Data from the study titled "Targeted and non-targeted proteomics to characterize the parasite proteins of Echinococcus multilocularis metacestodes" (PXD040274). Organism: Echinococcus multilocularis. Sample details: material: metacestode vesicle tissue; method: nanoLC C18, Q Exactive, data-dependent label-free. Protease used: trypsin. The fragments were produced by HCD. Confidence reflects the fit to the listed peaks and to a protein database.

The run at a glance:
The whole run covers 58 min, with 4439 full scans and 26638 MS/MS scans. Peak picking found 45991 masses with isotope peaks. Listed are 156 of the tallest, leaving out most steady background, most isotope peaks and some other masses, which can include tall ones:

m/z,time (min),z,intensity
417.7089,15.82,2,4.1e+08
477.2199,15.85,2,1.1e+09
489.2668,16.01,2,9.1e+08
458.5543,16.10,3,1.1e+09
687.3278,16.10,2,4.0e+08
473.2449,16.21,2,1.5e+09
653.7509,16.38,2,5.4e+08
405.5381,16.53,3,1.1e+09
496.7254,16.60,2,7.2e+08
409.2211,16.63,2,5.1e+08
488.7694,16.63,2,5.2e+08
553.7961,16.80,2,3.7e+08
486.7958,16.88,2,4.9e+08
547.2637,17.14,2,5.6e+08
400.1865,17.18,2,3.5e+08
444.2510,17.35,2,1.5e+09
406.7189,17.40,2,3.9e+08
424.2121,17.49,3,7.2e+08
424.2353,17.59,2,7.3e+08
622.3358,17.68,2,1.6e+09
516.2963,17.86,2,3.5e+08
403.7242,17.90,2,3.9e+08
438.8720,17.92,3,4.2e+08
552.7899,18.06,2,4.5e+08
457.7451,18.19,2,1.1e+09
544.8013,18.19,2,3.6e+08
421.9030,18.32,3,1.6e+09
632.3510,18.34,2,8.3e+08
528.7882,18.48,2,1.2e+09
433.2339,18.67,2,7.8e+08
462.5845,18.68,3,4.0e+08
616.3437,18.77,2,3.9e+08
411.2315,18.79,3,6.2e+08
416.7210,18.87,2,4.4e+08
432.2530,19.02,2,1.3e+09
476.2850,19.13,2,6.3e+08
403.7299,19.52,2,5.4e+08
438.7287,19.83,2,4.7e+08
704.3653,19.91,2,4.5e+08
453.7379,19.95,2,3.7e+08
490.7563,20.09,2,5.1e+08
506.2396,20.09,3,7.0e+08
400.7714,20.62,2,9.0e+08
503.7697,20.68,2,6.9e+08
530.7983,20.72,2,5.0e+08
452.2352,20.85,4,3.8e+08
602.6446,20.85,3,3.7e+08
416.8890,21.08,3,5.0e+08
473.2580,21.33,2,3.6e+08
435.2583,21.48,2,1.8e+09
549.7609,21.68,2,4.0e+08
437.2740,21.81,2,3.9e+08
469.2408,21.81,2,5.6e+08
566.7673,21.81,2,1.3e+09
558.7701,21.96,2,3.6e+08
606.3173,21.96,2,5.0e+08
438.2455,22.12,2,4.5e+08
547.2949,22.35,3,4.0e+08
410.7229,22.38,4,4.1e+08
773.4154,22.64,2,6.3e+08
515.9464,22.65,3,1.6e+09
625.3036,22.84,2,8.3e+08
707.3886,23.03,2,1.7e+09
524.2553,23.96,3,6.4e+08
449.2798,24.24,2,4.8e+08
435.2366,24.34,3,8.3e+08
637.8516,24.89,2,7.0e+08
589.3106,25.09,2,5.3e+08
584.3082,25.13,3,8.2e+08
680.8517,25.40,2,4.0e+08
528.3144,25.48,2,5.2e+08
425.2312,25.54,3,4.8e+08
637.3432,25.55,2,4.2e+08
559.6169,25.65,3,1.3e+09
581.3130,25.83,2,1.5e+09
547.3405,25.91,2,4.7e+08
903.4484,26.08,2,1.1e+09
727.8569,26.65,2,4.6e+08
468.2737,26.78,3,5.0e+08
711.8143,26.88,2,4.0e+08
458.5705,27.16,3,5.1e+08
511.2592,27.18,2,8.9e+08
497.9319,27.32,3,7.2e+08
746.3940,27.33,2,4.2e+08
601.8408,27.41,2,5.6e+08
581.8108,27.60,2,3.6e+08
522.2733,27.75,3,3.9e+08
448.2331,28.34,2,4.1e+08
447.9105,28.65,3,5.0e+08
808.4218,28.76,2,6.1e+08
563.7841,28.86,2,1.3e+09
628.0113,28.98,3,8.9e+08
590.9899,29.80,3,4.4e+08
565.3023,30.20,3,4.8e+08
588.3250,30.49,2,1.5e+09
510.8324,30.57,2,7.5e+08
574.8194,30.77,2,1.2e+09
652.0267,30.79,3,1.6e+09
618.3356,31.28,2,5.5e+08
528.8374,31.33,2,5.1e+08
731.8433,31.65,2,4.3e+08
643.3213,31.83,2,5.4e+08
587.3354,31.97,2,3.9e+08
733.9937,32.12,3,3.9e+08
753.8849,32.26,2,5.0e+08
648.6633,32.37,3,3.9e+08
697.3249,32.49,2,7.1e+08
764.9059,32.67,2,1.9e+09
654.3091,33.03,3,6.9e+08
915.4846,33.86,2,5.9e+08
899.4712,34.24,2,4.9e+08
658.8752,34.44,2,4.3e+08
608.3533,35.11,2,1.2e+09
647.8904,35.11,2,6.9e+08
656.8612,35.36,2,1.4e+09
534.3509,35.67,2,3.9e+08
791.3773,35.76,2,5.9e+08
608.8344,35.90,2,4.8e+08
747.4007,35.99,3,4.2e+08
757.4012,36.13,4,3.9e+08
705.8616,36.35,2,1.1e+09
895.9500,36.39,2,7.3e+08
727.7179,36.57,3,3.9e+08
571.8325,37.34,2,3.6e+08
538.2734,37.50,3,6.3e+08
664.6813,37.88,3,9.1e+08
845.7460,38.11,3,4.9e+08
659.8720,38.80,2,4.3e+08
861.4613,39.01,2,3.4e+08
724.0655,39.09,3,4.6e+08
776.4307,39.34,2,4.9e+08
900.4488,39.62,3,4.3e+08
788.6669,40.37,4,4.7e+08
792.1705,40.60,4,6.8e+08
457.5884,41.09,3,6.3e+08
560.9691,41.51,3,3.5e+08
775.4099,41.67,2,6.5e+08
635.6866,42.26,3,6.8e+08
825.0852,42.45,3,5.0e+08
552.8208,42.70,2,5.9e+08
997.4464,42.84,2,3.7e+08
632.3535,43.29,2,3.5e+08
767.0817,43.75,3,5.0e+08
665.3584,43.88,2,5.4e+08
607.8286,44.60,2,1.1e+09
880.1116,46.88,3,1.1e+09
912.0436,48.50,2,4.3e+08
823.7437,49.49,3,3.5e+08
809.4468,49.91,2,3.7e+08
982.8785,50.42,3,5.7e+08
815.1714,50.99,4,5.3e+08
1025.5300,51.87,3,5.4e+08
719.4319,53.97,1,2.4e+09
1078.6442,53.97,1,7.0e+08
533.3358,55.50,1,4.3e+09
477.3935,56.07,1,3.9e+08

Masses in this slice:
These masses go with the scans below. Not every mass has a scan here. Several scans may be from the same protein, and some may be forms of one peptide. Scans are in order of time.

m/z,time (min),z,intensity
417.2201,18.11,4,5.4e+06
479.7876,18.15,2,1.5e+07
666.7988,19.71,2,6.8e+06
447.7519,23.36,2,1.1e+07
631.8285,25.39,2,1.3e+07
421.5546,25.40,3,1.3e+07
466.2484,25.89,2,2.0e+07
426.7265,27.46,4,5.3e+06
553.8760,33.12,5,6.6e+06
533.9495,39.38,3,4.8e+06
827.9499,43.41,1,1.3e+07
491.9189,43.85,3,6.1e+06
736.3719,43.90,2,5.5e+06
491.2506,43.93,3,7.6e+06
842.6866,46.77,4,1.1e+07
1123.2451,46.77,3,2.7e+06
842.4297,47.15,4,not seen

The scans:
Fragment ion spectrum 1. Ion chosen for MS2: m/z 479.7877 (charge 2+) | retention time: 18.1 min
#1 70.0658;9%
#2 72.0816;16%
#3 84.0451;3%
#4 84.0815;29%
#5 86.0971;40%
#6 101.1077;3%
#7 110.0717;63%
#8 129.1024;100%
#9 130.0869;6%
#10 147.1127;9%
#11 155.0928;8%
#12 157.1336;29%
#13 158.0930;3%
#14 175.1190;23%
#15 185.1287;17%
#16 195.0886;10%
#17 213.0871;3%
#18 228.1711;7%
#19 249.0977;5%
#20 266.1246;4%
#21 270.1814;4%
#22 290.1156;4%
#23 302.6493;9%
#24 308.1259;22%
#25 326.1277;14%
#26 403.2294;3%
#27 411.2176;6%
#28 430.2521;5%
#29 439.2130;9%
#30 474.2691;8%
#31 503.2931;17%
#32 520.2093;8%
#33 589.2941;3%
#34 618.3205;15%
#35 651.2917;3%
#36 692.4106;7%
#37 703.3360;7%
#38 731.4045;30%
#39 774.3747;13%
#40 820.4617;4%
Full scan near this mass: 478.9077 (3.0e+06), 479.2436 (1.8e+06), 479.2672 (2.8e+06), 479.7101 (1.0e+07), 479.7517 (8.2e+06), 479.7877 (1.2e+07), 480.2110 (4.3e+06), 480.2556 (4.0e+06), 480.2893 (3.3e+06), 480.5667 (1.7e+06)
Top candidate: VKLDSLQR [99%]
Protein: Voltage dependent anion channel protein 2 (EmuJ_000297500, A0A068Y073)
Matched peaks: imm V (72.08), imm Q-NH3 (84.05), imm K-NH3 (84.08), imm L/I (86.10), imm K (101.11), y1-NH3+ (158.09), y1+ (175.12), b2+ (228.17), y7++ (430.25), y4+ (503.29), y5+ (618.32), y6+ (731.40)

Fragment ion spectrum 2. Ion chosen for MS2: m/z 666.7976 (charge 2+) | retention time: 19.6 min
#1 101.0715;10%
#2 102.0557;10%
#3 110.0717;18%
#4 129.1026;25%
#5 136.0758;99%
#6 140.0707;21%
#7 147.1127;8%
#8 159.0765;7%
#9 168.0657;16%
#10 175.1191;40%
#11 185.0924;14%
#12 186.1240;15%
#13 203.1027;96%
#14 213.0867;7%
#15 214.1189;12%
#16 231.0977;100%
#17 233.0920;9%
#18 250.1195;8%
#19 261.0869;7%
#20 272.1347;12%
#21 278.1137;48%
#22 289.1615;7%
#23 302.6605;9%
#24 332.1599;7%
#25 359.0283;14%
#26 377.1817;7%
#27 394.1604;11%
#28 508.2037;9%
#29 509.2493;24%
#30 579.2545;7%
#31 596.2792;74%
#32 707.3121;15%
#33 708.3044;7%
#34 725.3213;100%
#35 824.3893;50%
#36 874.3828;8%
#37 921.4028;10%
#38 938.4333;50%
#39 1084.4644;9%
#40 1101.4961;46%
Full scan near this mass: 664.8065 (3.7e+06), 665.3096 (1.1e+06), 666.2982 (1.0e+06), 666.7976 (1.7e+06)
Top candidate: TEYNVESGYNR selected as M+1 [99%]
Protein: Voltage dependent anion channel protein 2 (EmuJ_000297500, A0A068Y073)
Matched peaks: imm E (102.06), imm Y (136.08), y1+ (175.12), int. NV-CO (186.12), a2+ (203.10), b2-H2O+ (213.09), int. NV (214.12), b2+ (231.10), int. YN-CO (250.12), y2-NH3+ (272.13), int. YN (278.11), y2+ (289.16), int. YNV (377.18), b3+ (394.16), b4+ (508.20), y4+ (509.25), y5-NH3+ (579.25), y5+ (596.28), y6-H2O+ (707.31), y6+ (725.32), y7+ (824.39), y8-NH3+ (921.40), y8+ (938.43), y9-NH3+ (1084.46), y9+ (1101.50)

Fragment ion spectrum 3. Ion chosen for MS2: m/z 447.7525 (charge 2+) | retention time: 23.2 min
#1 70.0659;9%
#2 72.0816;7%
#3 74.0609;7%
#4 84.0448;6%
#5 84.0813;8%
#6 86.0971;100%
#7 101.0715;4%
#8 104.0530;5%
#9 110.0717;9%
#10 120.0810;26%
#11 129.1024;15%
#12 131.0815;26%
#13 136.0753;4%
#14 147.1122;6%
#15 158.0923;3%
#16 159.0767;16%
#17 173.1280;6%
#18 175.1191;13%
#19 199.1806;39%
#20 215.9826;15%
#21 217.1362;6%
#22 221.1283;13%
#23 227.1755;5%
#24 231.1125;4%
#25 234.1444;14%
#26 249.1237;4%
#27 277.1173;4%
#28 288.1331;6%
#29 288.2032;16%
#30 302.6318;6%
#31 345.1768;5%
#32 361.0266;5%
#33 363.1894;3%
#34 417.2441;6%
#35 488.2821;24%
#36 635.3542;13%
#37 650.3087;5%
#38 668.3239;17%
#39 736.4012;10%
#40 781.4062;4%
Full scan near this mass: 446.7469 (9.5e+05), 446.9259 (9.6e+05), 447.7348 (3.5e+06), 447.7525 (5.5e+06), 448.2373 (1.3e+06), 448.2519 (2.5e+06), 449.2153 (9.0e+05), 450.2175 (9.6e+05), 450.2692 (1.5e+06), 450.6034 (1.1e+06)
Top candidate: LLGTFESK [99%]
Protein: Voltage dependent anion channel protein 2 (EmuJ_000297500, A0A068Y073)
Matched peaks: imm T (74.06), imm E-H2O (84.04), imm K-NH3 (84.08), imm L/I (86.10), imm F (120.08), y1-H2O+ (129.10), y1+ (147.11), a2+ (199.18), int. TF-CO (221.13), b2+ (227.18), int. TF-H2O (231.11), y2+ (234.14), int. TF (249.12), int. FE (277.12), y3-H2O+ (345.18), y3+ (363.19), y6-H2O+ (650.31), y6+ (668.32), y7+ (781.41)
Looks chimeric with: SATFAELR [z=2] - b2+ (159.08), y1+ (175.12), y2+ (288.20), y3+ (417.24), y4+ (488.28), y5+ (635.35), y6+ (736.40)

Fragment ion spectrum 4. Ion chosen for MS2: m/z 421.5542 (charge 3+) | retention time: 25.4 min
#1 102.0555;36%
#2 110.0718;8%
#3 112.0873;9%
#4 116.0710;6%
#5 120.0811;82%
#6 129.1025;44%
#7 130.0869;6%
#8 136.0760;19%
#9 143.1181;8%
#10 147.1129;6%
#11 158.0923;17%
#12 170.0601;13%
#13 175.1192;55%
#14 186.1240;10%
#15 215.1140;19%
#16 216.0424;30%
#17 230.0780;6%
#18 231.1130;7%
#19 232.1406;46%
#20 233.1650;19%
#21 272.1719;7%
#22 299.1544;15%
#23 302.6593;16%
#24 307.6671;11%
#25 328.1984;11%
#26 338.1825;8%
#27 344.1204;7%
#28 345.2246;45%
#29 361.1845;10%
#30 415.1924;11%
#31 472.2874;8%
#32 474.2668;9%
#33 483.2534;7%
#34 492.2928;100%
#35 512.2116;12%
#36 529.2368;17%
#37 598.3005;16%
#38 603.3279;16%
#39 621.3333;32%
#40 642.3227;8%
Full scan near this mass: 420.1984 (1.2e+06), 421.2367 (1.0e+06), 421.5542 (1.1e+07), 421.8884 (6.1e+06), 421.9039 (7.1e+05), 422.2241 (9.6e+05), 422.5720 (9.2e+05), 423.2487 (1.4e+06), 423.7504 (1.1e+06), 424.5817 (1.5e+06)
Top candidate: GKNDNLEFLGR [95%]
Protein: Voltage dependent anion channel protein 2 (EmuJ_000297500, A0A068Y073)
Matched peaks: imm E (102.06), imm R-NH3 (112.09), imm F (120.08), y1-NH3+ (158.09), y1+ (175.12), b2+ (186.12), y2-NH3+ (215.11), int. ND (230.08), y2+ (232.14), a3+ (272.17), y5-NH3++ (302.66), y3-NH3+ (328.20), int. NDN (344.12), y3+ (345.22), b4+ (415.19), y4+ (492.29), b5-NH3+ (512.21), b5+ (529.24), y5+ (621.33), b6+ (642.32)

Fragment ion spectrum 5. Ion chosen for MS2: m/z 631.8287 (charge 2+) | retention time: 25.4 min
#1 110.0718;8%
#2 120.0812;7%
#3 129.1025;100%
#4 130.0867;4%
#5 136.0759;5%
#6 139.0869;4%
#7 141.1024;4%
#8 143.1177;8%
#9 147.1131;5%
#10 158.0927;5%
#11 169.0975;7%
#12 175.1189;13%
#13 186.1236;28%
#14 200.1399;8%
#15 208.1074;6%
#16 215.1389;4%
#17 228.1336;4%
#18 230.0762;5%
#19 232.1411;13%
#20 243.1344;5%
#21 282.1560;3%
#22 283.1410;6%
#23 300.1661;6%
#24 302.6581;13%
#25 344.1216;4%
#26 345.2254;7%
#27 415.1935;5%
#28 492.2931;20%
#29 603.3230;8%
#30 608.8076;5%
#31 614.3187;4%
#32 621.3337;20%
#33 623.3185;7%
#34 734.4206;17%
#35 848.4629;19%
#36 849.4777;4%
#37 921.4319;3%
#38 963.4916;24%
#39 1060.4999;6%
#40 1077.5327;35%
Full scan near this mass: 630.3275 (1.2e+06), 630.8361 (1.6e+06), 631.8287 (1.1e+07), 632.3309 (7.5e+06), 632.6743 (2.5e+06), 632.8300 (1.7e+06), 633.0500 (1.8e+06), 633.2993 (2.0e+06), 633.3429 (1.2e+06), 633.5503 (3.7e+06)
Same neutral mass as scan 4, at another charge and at about the same time. The peaks in common include scan 4's b2+, b4+, y1+, y2+, y3+, y4+ and y5+.
Top candidate: GKNDNLEFLGR [99%]
Protein: Voltage dependent anion channel protein 2 (EmuJ_000297500, A0A068Y073)
Matched peaks: imm F (120.08), y1-NH3+ (158.09), b2-NH3+ (169.10), y1+ (175.12), b2+ (186.12), int. NL-CO (200.14), int. LE-CO (215.14), int. NL (228.13), int. ND (230.08), y2+ (232.14), int. LE (243.13), b3-H2O+ (282.16), b3-NH3+ (283.14), b3+ (300.17), y5-NH3++ (302.66), int. NDN (344.12), y3+ (345.23), b4+ (415.19), y4+ (492.29), y10++ (603.32), y5+ (621.33), p-NH3++ (623.32), y6+ (734.42), y7+ (848.46), y8+ (963.49), y9-NH3+ (1060.50), y9+ (1077.53)

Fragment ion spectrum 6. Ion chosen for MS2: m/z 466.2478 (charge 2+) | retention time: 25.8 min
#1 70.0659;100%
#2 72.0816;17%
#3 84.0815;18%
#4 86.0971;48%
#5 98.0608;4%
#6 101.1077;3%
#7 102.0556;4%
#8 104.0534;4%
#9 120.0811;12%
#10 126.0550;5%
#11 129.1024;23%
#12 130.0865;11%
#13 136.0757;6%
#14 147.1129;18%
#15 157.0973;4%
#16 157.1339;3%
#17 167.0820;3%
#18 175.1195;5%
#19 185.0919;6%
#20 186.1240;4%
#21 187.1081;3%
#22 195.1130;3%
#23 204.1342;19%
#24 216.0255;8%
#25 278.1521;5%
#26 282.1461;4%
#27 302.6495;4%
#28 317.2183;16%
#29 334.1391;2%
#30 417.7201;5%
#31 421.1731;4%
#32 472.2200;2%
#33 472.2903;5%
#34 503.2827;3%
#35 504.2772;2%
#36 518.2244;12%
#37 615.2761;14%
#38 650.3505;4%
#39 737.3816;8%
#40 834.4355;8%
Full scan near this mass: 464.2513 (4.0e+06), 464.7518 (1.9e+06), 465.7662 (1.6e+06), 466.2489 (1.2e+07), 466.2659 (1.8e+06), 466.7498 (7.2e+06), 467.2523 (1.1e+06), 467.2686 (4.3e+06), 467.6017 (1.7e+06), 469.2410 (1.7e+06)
Top candidate: PPSFADIGK [99%]
Protein: Voltage dependent anion channel protein 2 (EmuJ_000297500, A0A068Y073)
Matched peaks: imm P (70.07), imm K-NH3 (84.08), imm L/I (86.10), imm K (101.11), imm F (120.08), y1-H2O+ (129.10), y1-NH3+ (130.09), y1+ (147.11), int. PS-CO (157.10), int. PS-H2O (167.08), int. PS (185.09), y2-H2O+ (186.12), y2-NH3+ (187.11), b2+ (195.11), y2+ (204.13), b3+ (282.15), y3+ (317.22), int. FAD (334.14), y8++ (417.72), int. SFAD (421.17), y5+ (503.28), int. PSFAD (518.22), b6+ (615.28), y6+ (650.35), y7+ (737.38), y8+ (834.44)

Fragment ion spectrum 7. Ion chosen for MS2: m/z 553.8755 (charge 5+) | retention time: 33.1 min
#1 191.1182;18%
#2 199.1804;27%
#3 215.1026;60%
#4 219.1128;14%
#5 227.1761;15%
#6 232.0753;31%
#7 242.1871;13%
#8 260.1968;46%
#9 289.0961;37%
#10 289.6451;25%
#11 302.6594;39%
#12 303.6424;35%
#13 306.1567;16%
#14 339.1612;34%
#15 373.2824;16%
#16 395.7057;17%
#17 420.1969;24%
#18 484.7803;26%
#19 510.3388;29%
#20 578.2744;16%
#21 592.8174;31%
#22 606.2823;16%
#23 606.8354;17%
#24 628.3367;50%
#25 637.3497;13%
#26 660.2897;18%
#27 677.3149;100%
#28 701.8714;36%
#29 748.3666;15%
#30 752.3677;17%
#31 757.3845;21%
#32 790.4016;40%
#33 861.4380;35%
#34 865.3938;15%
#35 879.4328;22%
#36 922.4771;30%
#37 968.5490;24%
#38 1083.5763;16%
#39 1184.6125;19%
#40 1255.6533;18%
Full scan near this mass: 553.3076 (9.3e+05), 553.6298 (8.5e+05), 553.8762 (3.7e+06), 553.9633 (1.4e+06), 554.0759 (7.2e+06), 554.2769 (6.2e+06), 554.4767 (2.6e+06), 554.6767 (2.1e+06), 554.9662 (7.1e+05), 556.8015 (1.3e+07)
Top candidate: DVPAHNWAIAC[Carbamidomethyl]QFATDSDQKHILK [90%]
Protein: Voltage dependent anion channel protein 2 (EmuJ_000297500, A0A068Y073)
Matched peaks: b2+ (215.10), y2-H2O+ (242.19), y2+ (260.20), int. PAH (306.16), y3+ (373.28), int. PAHN (420.20), y8++ (484.78), y4+ (510.34), y10++ (592.82), int. PAHNW (606.28), y11++ (628.34), int. PAHNWA (677.31), y12++ (701.87), y13-NH3++ (757.38), y8+ (968.55), y9+ (1083.58), y10+ (1184.61), y11+ (1255.65)

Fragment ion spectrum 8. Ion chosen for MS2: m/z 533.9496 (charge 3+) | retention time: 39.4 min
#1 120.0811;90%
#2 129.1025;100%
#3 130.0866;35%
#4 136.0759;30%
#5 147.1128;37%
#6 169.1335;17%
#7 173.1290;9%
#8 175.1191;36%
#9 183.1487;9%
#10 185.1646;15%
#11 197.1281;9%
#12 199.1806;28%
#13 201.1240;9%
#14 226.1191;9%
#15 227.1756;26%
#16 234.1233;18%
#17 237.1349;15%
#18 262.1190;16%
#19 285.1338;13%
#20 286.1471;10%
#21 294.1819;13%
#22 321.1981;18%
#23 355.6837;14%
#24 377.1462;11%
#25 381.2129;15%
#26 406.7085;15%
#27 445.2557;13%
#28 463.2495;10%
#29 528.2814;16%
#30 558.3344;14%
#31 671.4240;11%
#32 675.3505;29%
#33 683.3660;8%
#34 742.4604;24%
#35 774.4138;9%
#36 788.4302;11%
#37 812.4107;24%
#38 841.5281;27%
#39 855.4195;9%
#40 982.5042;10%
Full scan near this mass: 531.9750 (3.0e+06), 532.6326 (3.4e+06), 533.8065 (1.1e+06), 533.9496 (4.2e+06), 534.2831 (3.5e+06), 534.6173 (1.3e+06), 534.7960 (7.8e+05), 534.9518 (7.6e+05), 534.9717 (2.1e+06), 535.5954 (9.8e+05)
Top candidate: KNFDLGIHFFSFK [99%]
Protein: Voltage dependent anion channel protein 2 (EmuJ_000297500, A0A068Y073)
Matched peaks: imm F (120.08), y1-H2O+ (129.10), y1-NH3+ (130.09), y1+ (147.11), b2-NH3+ (226.12), y2+ (294.18), int. NFD (377.15), y3+ (381.21), y6++ (406.71), b8++ (463.25), y4+ (528.28), b6+ (675.35), b7+ (788.43), y6+ (812.41)

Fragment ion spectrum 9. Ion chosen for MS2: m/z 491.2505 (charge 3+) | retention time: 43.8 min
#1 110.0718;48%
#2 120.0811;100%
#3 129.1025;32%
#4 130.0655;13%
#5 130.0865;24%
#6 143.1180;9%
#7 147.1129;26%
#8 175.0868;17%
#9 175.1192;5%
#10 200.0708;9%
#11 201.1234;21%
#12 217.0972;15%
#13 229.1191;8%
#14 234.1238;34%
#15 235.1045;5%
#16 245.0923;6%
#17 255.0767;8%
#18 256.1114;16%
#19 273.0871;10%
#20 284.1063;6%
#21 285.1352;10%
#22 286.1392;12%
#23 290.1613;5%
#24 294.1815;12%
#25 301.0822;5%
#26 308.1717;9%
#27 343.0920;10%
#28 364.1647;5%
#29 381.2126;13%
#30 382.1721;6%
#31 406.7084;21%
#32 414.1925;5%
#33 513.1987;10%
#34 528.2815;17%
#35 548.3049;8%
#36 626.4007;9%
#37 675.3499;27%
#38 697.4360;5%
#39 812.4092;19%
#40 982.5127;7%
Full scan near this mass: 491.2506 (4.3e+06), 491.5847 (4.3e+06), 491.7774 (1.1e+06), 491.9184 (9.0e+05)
Against scan 8, the neutral mass is about 128.10 Da lighter. The peaks in common include that scan's y1+, y2+, y3+, y4+, y6+ and y6++.
Top candidate: NFDLGIHFFSFK [99%]
Protein: Voltage dependent anion channel protein 2 (EmuJ_000297500, A0A068Y073)
Matched peaks: imm H (110.07), imm F (120.08), y1-H2O+ (129.10), y1-NH3+ (130.09), y1+ (147.11), int. DL-CO (201.12), int. DL (229.12), a2+ (234.12), b2-NH3+ (245.09), int. HF (285.14), int. DLG (286.14), y2+ (294.18), int. GIH (308.17), y3+ (381.21), y6++ (406.71), y4+ (528.28), y9++ (548.30), y5+ (675.35), y6+ (812.41), y8+ (982.51)

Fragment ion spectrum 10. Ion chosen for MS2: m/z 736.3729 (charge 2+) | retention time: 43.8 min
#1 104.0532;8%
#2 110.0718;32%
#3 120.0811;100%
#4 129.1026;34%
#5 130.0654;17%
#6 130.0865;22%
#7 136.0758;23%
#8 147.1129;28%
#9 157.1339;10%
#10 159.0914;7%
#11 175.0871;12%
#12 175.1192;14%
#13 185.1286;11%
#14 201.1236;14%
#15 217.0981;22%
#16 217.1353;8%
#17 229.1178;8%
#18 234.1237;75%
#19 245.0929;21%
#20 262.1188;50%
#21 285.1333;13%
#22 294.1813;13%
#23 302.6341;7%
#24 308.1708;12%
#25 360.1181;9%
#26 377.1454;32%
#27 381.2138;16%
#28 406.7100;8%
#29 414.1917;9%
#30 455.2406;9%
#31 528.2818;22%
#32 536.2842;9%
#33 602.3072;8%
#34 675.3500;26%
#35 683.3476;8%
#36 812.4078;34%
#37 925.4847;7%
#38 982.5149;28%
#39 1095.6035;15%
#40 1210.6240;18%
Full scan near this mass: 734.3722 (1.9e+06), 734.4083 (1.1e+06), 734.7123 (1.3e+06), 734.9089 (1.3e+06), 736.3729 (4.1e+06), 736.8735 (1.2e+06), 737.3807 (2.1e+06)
Same neutral mass as scan 9, in a different charge state and at about the same time. The peaks in common include scan 9's y1+, y2+, y3+, y4+, y5+, y6+, y6++ and y8+.
Top candidate: NFDLGIHFFSFK [99%]
Protein: Voltage dependent anion channel protein 2 (EmuJ_000297500, A0A068Y073)
Matched peaks: imm H (110.07), imm F (120.08), y1-H2O+ (129.10), y1-NH3+ (130.09), y1+ (147.11), int. DL-CO (201.12), int. DL (229.12), a2+ (234.12), b2-NH3+ (245.09), b2+ (262.12), int. HF (285.13), y2+ (294.18), int. GIH (308.17), b3-NH3+ (360.12), b3+ (377.15), y3+ (381.21), y6++ (406.71), int. GIHF (455.24), y4+ (528.28), y5+ (675.35), y6+ (812.41), y7+ (925.48), y8+ (982.51), y9+ (1095.60), y10+ (1210.62)

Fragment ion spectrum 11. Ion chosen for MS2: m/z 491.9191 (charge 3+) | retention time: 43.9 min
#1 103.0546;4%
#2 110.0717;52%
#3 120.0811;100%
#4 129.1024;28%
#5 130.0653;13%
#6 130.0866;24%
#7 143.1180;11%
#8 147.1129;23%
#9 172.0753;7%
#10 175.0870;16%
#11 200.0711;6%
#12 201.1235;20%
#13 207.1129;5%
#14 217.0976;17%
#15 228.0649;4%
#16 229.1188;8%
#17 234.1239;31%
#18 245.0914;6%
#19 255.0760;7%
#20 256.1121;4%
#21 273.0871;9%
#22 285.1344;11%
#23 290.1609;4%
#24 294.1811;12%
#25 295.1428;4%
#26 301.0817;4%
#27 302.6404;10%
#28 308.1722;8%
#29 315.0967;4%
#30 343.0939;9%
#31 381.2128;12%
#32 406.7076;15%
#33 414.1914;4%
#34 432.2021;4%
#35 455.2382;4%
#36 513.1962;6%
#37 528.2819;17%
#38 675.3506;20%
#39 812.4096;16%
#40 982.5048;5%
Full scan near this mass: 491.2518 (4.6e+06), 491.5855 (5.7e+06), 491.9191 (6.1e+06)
Top candidate: NFDLGIHFFSFK selected as M+2 [99%]
Protein: Voltage dependent anion channel protein 2 (EmuJ_000297500, A0A068Y073)
Matched peaks: imm H (110.07), imm F (120.08), y1-H2O+ (129.10), y1-NH3+ (130.09), y1+ (147.11), int. DL-CO (201.12), int. DL (229.12), a2+ (234.12), b2-NH3+ (245.09), int. HF (285.13), y2+ (294.18), int. FF (295.14), int. GIH (308.17), y3+ (381.21), y6++ (406.71), int. HFF (432.20), int. GIHF (455.24), y4+ (528.28), y5+ (675.35), y6+ (812.41)

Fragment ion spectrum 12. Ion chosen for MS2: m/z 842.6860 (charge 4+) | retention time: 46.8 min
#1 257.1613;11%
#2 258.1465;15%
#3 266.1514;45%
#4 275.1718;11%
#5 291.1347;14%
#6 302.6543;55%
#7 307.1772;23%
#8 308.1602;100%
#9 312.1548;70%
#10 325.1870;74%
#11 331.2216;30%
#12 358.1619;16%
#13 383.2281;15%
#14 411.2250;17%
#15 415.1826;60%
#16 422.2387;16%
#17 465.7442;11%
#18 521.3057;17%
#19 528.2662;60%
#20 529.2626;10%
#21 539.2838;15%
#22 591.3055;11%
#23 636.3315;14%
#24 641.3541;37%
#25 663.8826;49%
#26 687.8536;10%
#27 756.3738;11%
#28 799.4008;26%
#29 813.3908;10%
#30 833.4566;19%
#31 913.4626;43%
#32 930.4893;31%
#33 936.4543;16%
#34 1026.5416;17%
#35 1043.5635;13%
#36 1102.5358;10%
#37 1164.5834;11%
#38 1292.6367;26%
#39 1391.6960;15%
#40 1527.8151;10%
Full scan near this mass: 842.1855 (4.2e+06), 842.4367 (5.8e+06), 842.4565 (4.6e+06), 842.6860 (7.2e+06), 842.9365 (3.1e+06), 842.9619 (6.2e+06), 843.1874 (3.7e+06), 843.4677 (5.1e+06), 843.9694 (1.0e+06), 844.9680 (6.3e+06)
Top candidate: NPLPDVVQSLVVGHQDYLVGADLHYDVFQK selected as M+2 [90%]
Protein: Voltage dependent anion channel protein 2 (EmuJ_000297500, A0A068Y073)
Matched peaks: y2-H2O+ (257.16), y2-NH3+ (258.15), y2+ (275.17), b3-H2O+ (307.18), b3-NH3+ (308.16), int. PDV (312.15), b3+ (325.19), int. PDVV (411.23), b4+ (422.24), y4+ (521.31), int. PDVVQ (539.28), b6+ (636.33), y6+ (799.40), y7+ (936.45), y19++ (1102.54), y9+ (1164.58), y11+ (1292.64), y12+ (1391.70)

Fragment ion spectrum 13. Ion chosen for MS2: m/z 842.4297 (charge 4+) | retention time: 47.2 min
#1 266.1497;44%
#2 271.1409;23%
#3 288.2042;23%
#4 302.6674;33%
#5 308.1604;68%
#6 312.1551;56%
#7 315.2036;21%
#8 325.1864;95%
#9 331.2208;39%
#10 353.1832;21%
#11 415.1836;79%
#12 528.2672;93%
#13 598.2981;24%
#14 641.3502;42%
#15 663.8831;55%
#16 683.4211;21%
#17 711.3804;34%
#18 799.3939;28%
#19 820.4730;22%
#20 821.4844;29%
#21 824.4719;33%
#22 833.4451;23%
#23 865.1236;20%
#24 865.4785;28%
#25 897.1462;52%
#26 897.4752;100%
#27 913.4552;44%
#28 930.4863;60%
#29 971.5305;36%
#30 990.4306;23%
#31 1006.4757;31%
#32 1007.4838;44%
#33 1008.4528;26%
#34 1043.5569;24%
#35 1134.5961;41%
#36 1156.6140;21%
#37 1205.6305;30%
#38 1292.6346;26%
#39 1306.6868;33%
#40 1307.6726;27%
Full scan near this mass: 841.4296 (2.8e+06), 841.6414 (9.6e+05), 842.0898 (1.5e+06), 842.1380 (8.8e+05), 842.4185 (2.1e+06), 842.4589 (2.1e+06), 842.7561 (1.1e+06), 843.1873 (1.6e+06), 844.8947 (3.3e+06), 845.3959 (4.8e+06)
Top candidate: NPLPDVVQ[Deamidated]SLVVGHQDYLVGADLHYDVFQK [20%]; alternatively NPLPDVVQSLVVGHQ[Deamidated]DYLVGADLHYDVFQK [15%]; alternatively NPLPDVVQSLVVGHQDYLVGADLHYDVFQK selected as M+1 [5%]
Protein: Voltage dependent anion channel protein 2 (EmuJ_000297500, A0A068Y073), if the peptide is right
Matched peaks (best match): b3-NH3+ (308.16), b3+ (325.19), y6+ (799.39), y11+ (1292.63), y23-H2O++ (1307.67)

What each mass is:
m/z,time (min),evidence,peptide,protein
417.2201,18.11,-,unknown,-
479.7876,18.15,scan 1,VKLDSLQR,Voltage dependent anion channel protein 2 (A0A068Y073)
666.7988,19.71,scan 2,TEYNVESGYNR selected as M+1,Voltage dependent anion channel protein 2 (A0A068Y073)
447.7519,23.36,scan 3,LLGTFESK,Voltage dependent anion channel protein 2 (A0A068Y073)
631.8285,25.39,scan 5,GKNDNLEFLGR,Voltage dependent anion channel protein 2 (A0A068Y073)
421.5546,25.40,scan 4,GKNDNLEFLGR,Voltage dependent anion channel protein 2 (A0A068Y073)
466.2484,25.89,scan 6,PPSFADIGK,Voltage dependent anion channel protein 2 (A0A068Y073)
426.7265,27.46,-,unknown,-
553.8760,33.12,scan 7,DVPAHNWAIAC[Carbamidomethyl]QFATDSDQKHILK,Voltage dependent anion channel protein 2 (A0A068Y073)
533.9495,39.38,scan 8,KNFDLGIHFFSFK,Voltage dependent anion channel protein 2 (A0A068Y073)
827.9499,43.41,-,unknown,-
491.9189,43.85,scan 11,NFDLGIHFFSFK selected as M+2,Voltage dependent anion channel protein 2 (A0A068Y073)
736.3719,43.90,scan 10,NFDLGIHFFSFK,Voltage dependent anion channel protein 2 (A0A068Y073)
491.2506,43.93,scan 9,NFDLGIHFFSFK,Voltage dependent anion channel protein 2 (A0A068Y073)
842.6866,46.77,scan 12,NPLPDVVQSLVVGHQDYLVGADLHYDVFQK selected as M+2,Voltage dependent anion channel protein 2 (A0A068Y073)
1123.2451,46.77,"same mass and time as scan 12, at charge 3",NPLPDVVQSLVVGHQDYLVGADLHYDVFQK selected as M+2,Voltage dependent anion channel protein 2 (A0A068Y073)
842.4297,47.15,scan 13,NPLPDVVQ[Deamidated]SLVVGHQDYLVGADLHYDVFQK (only a guess),"Voltage dependent anion channel protein 2 (A0A068Y073), if the peptide is right"

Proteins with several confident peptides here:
- Scans 1, 2, 3, 4, 5, 6, 7, 8, 9, 10, 11 and 12: 9 peptides of Voltage dependent anion channel protein 2 (EmuJ_000297500, A0A068Y073). These scans cover residues 17-25, 33-56, 66-73, 113-123, 145-174 and 226-257 of its 294 residues. Scan 13 may belong here too.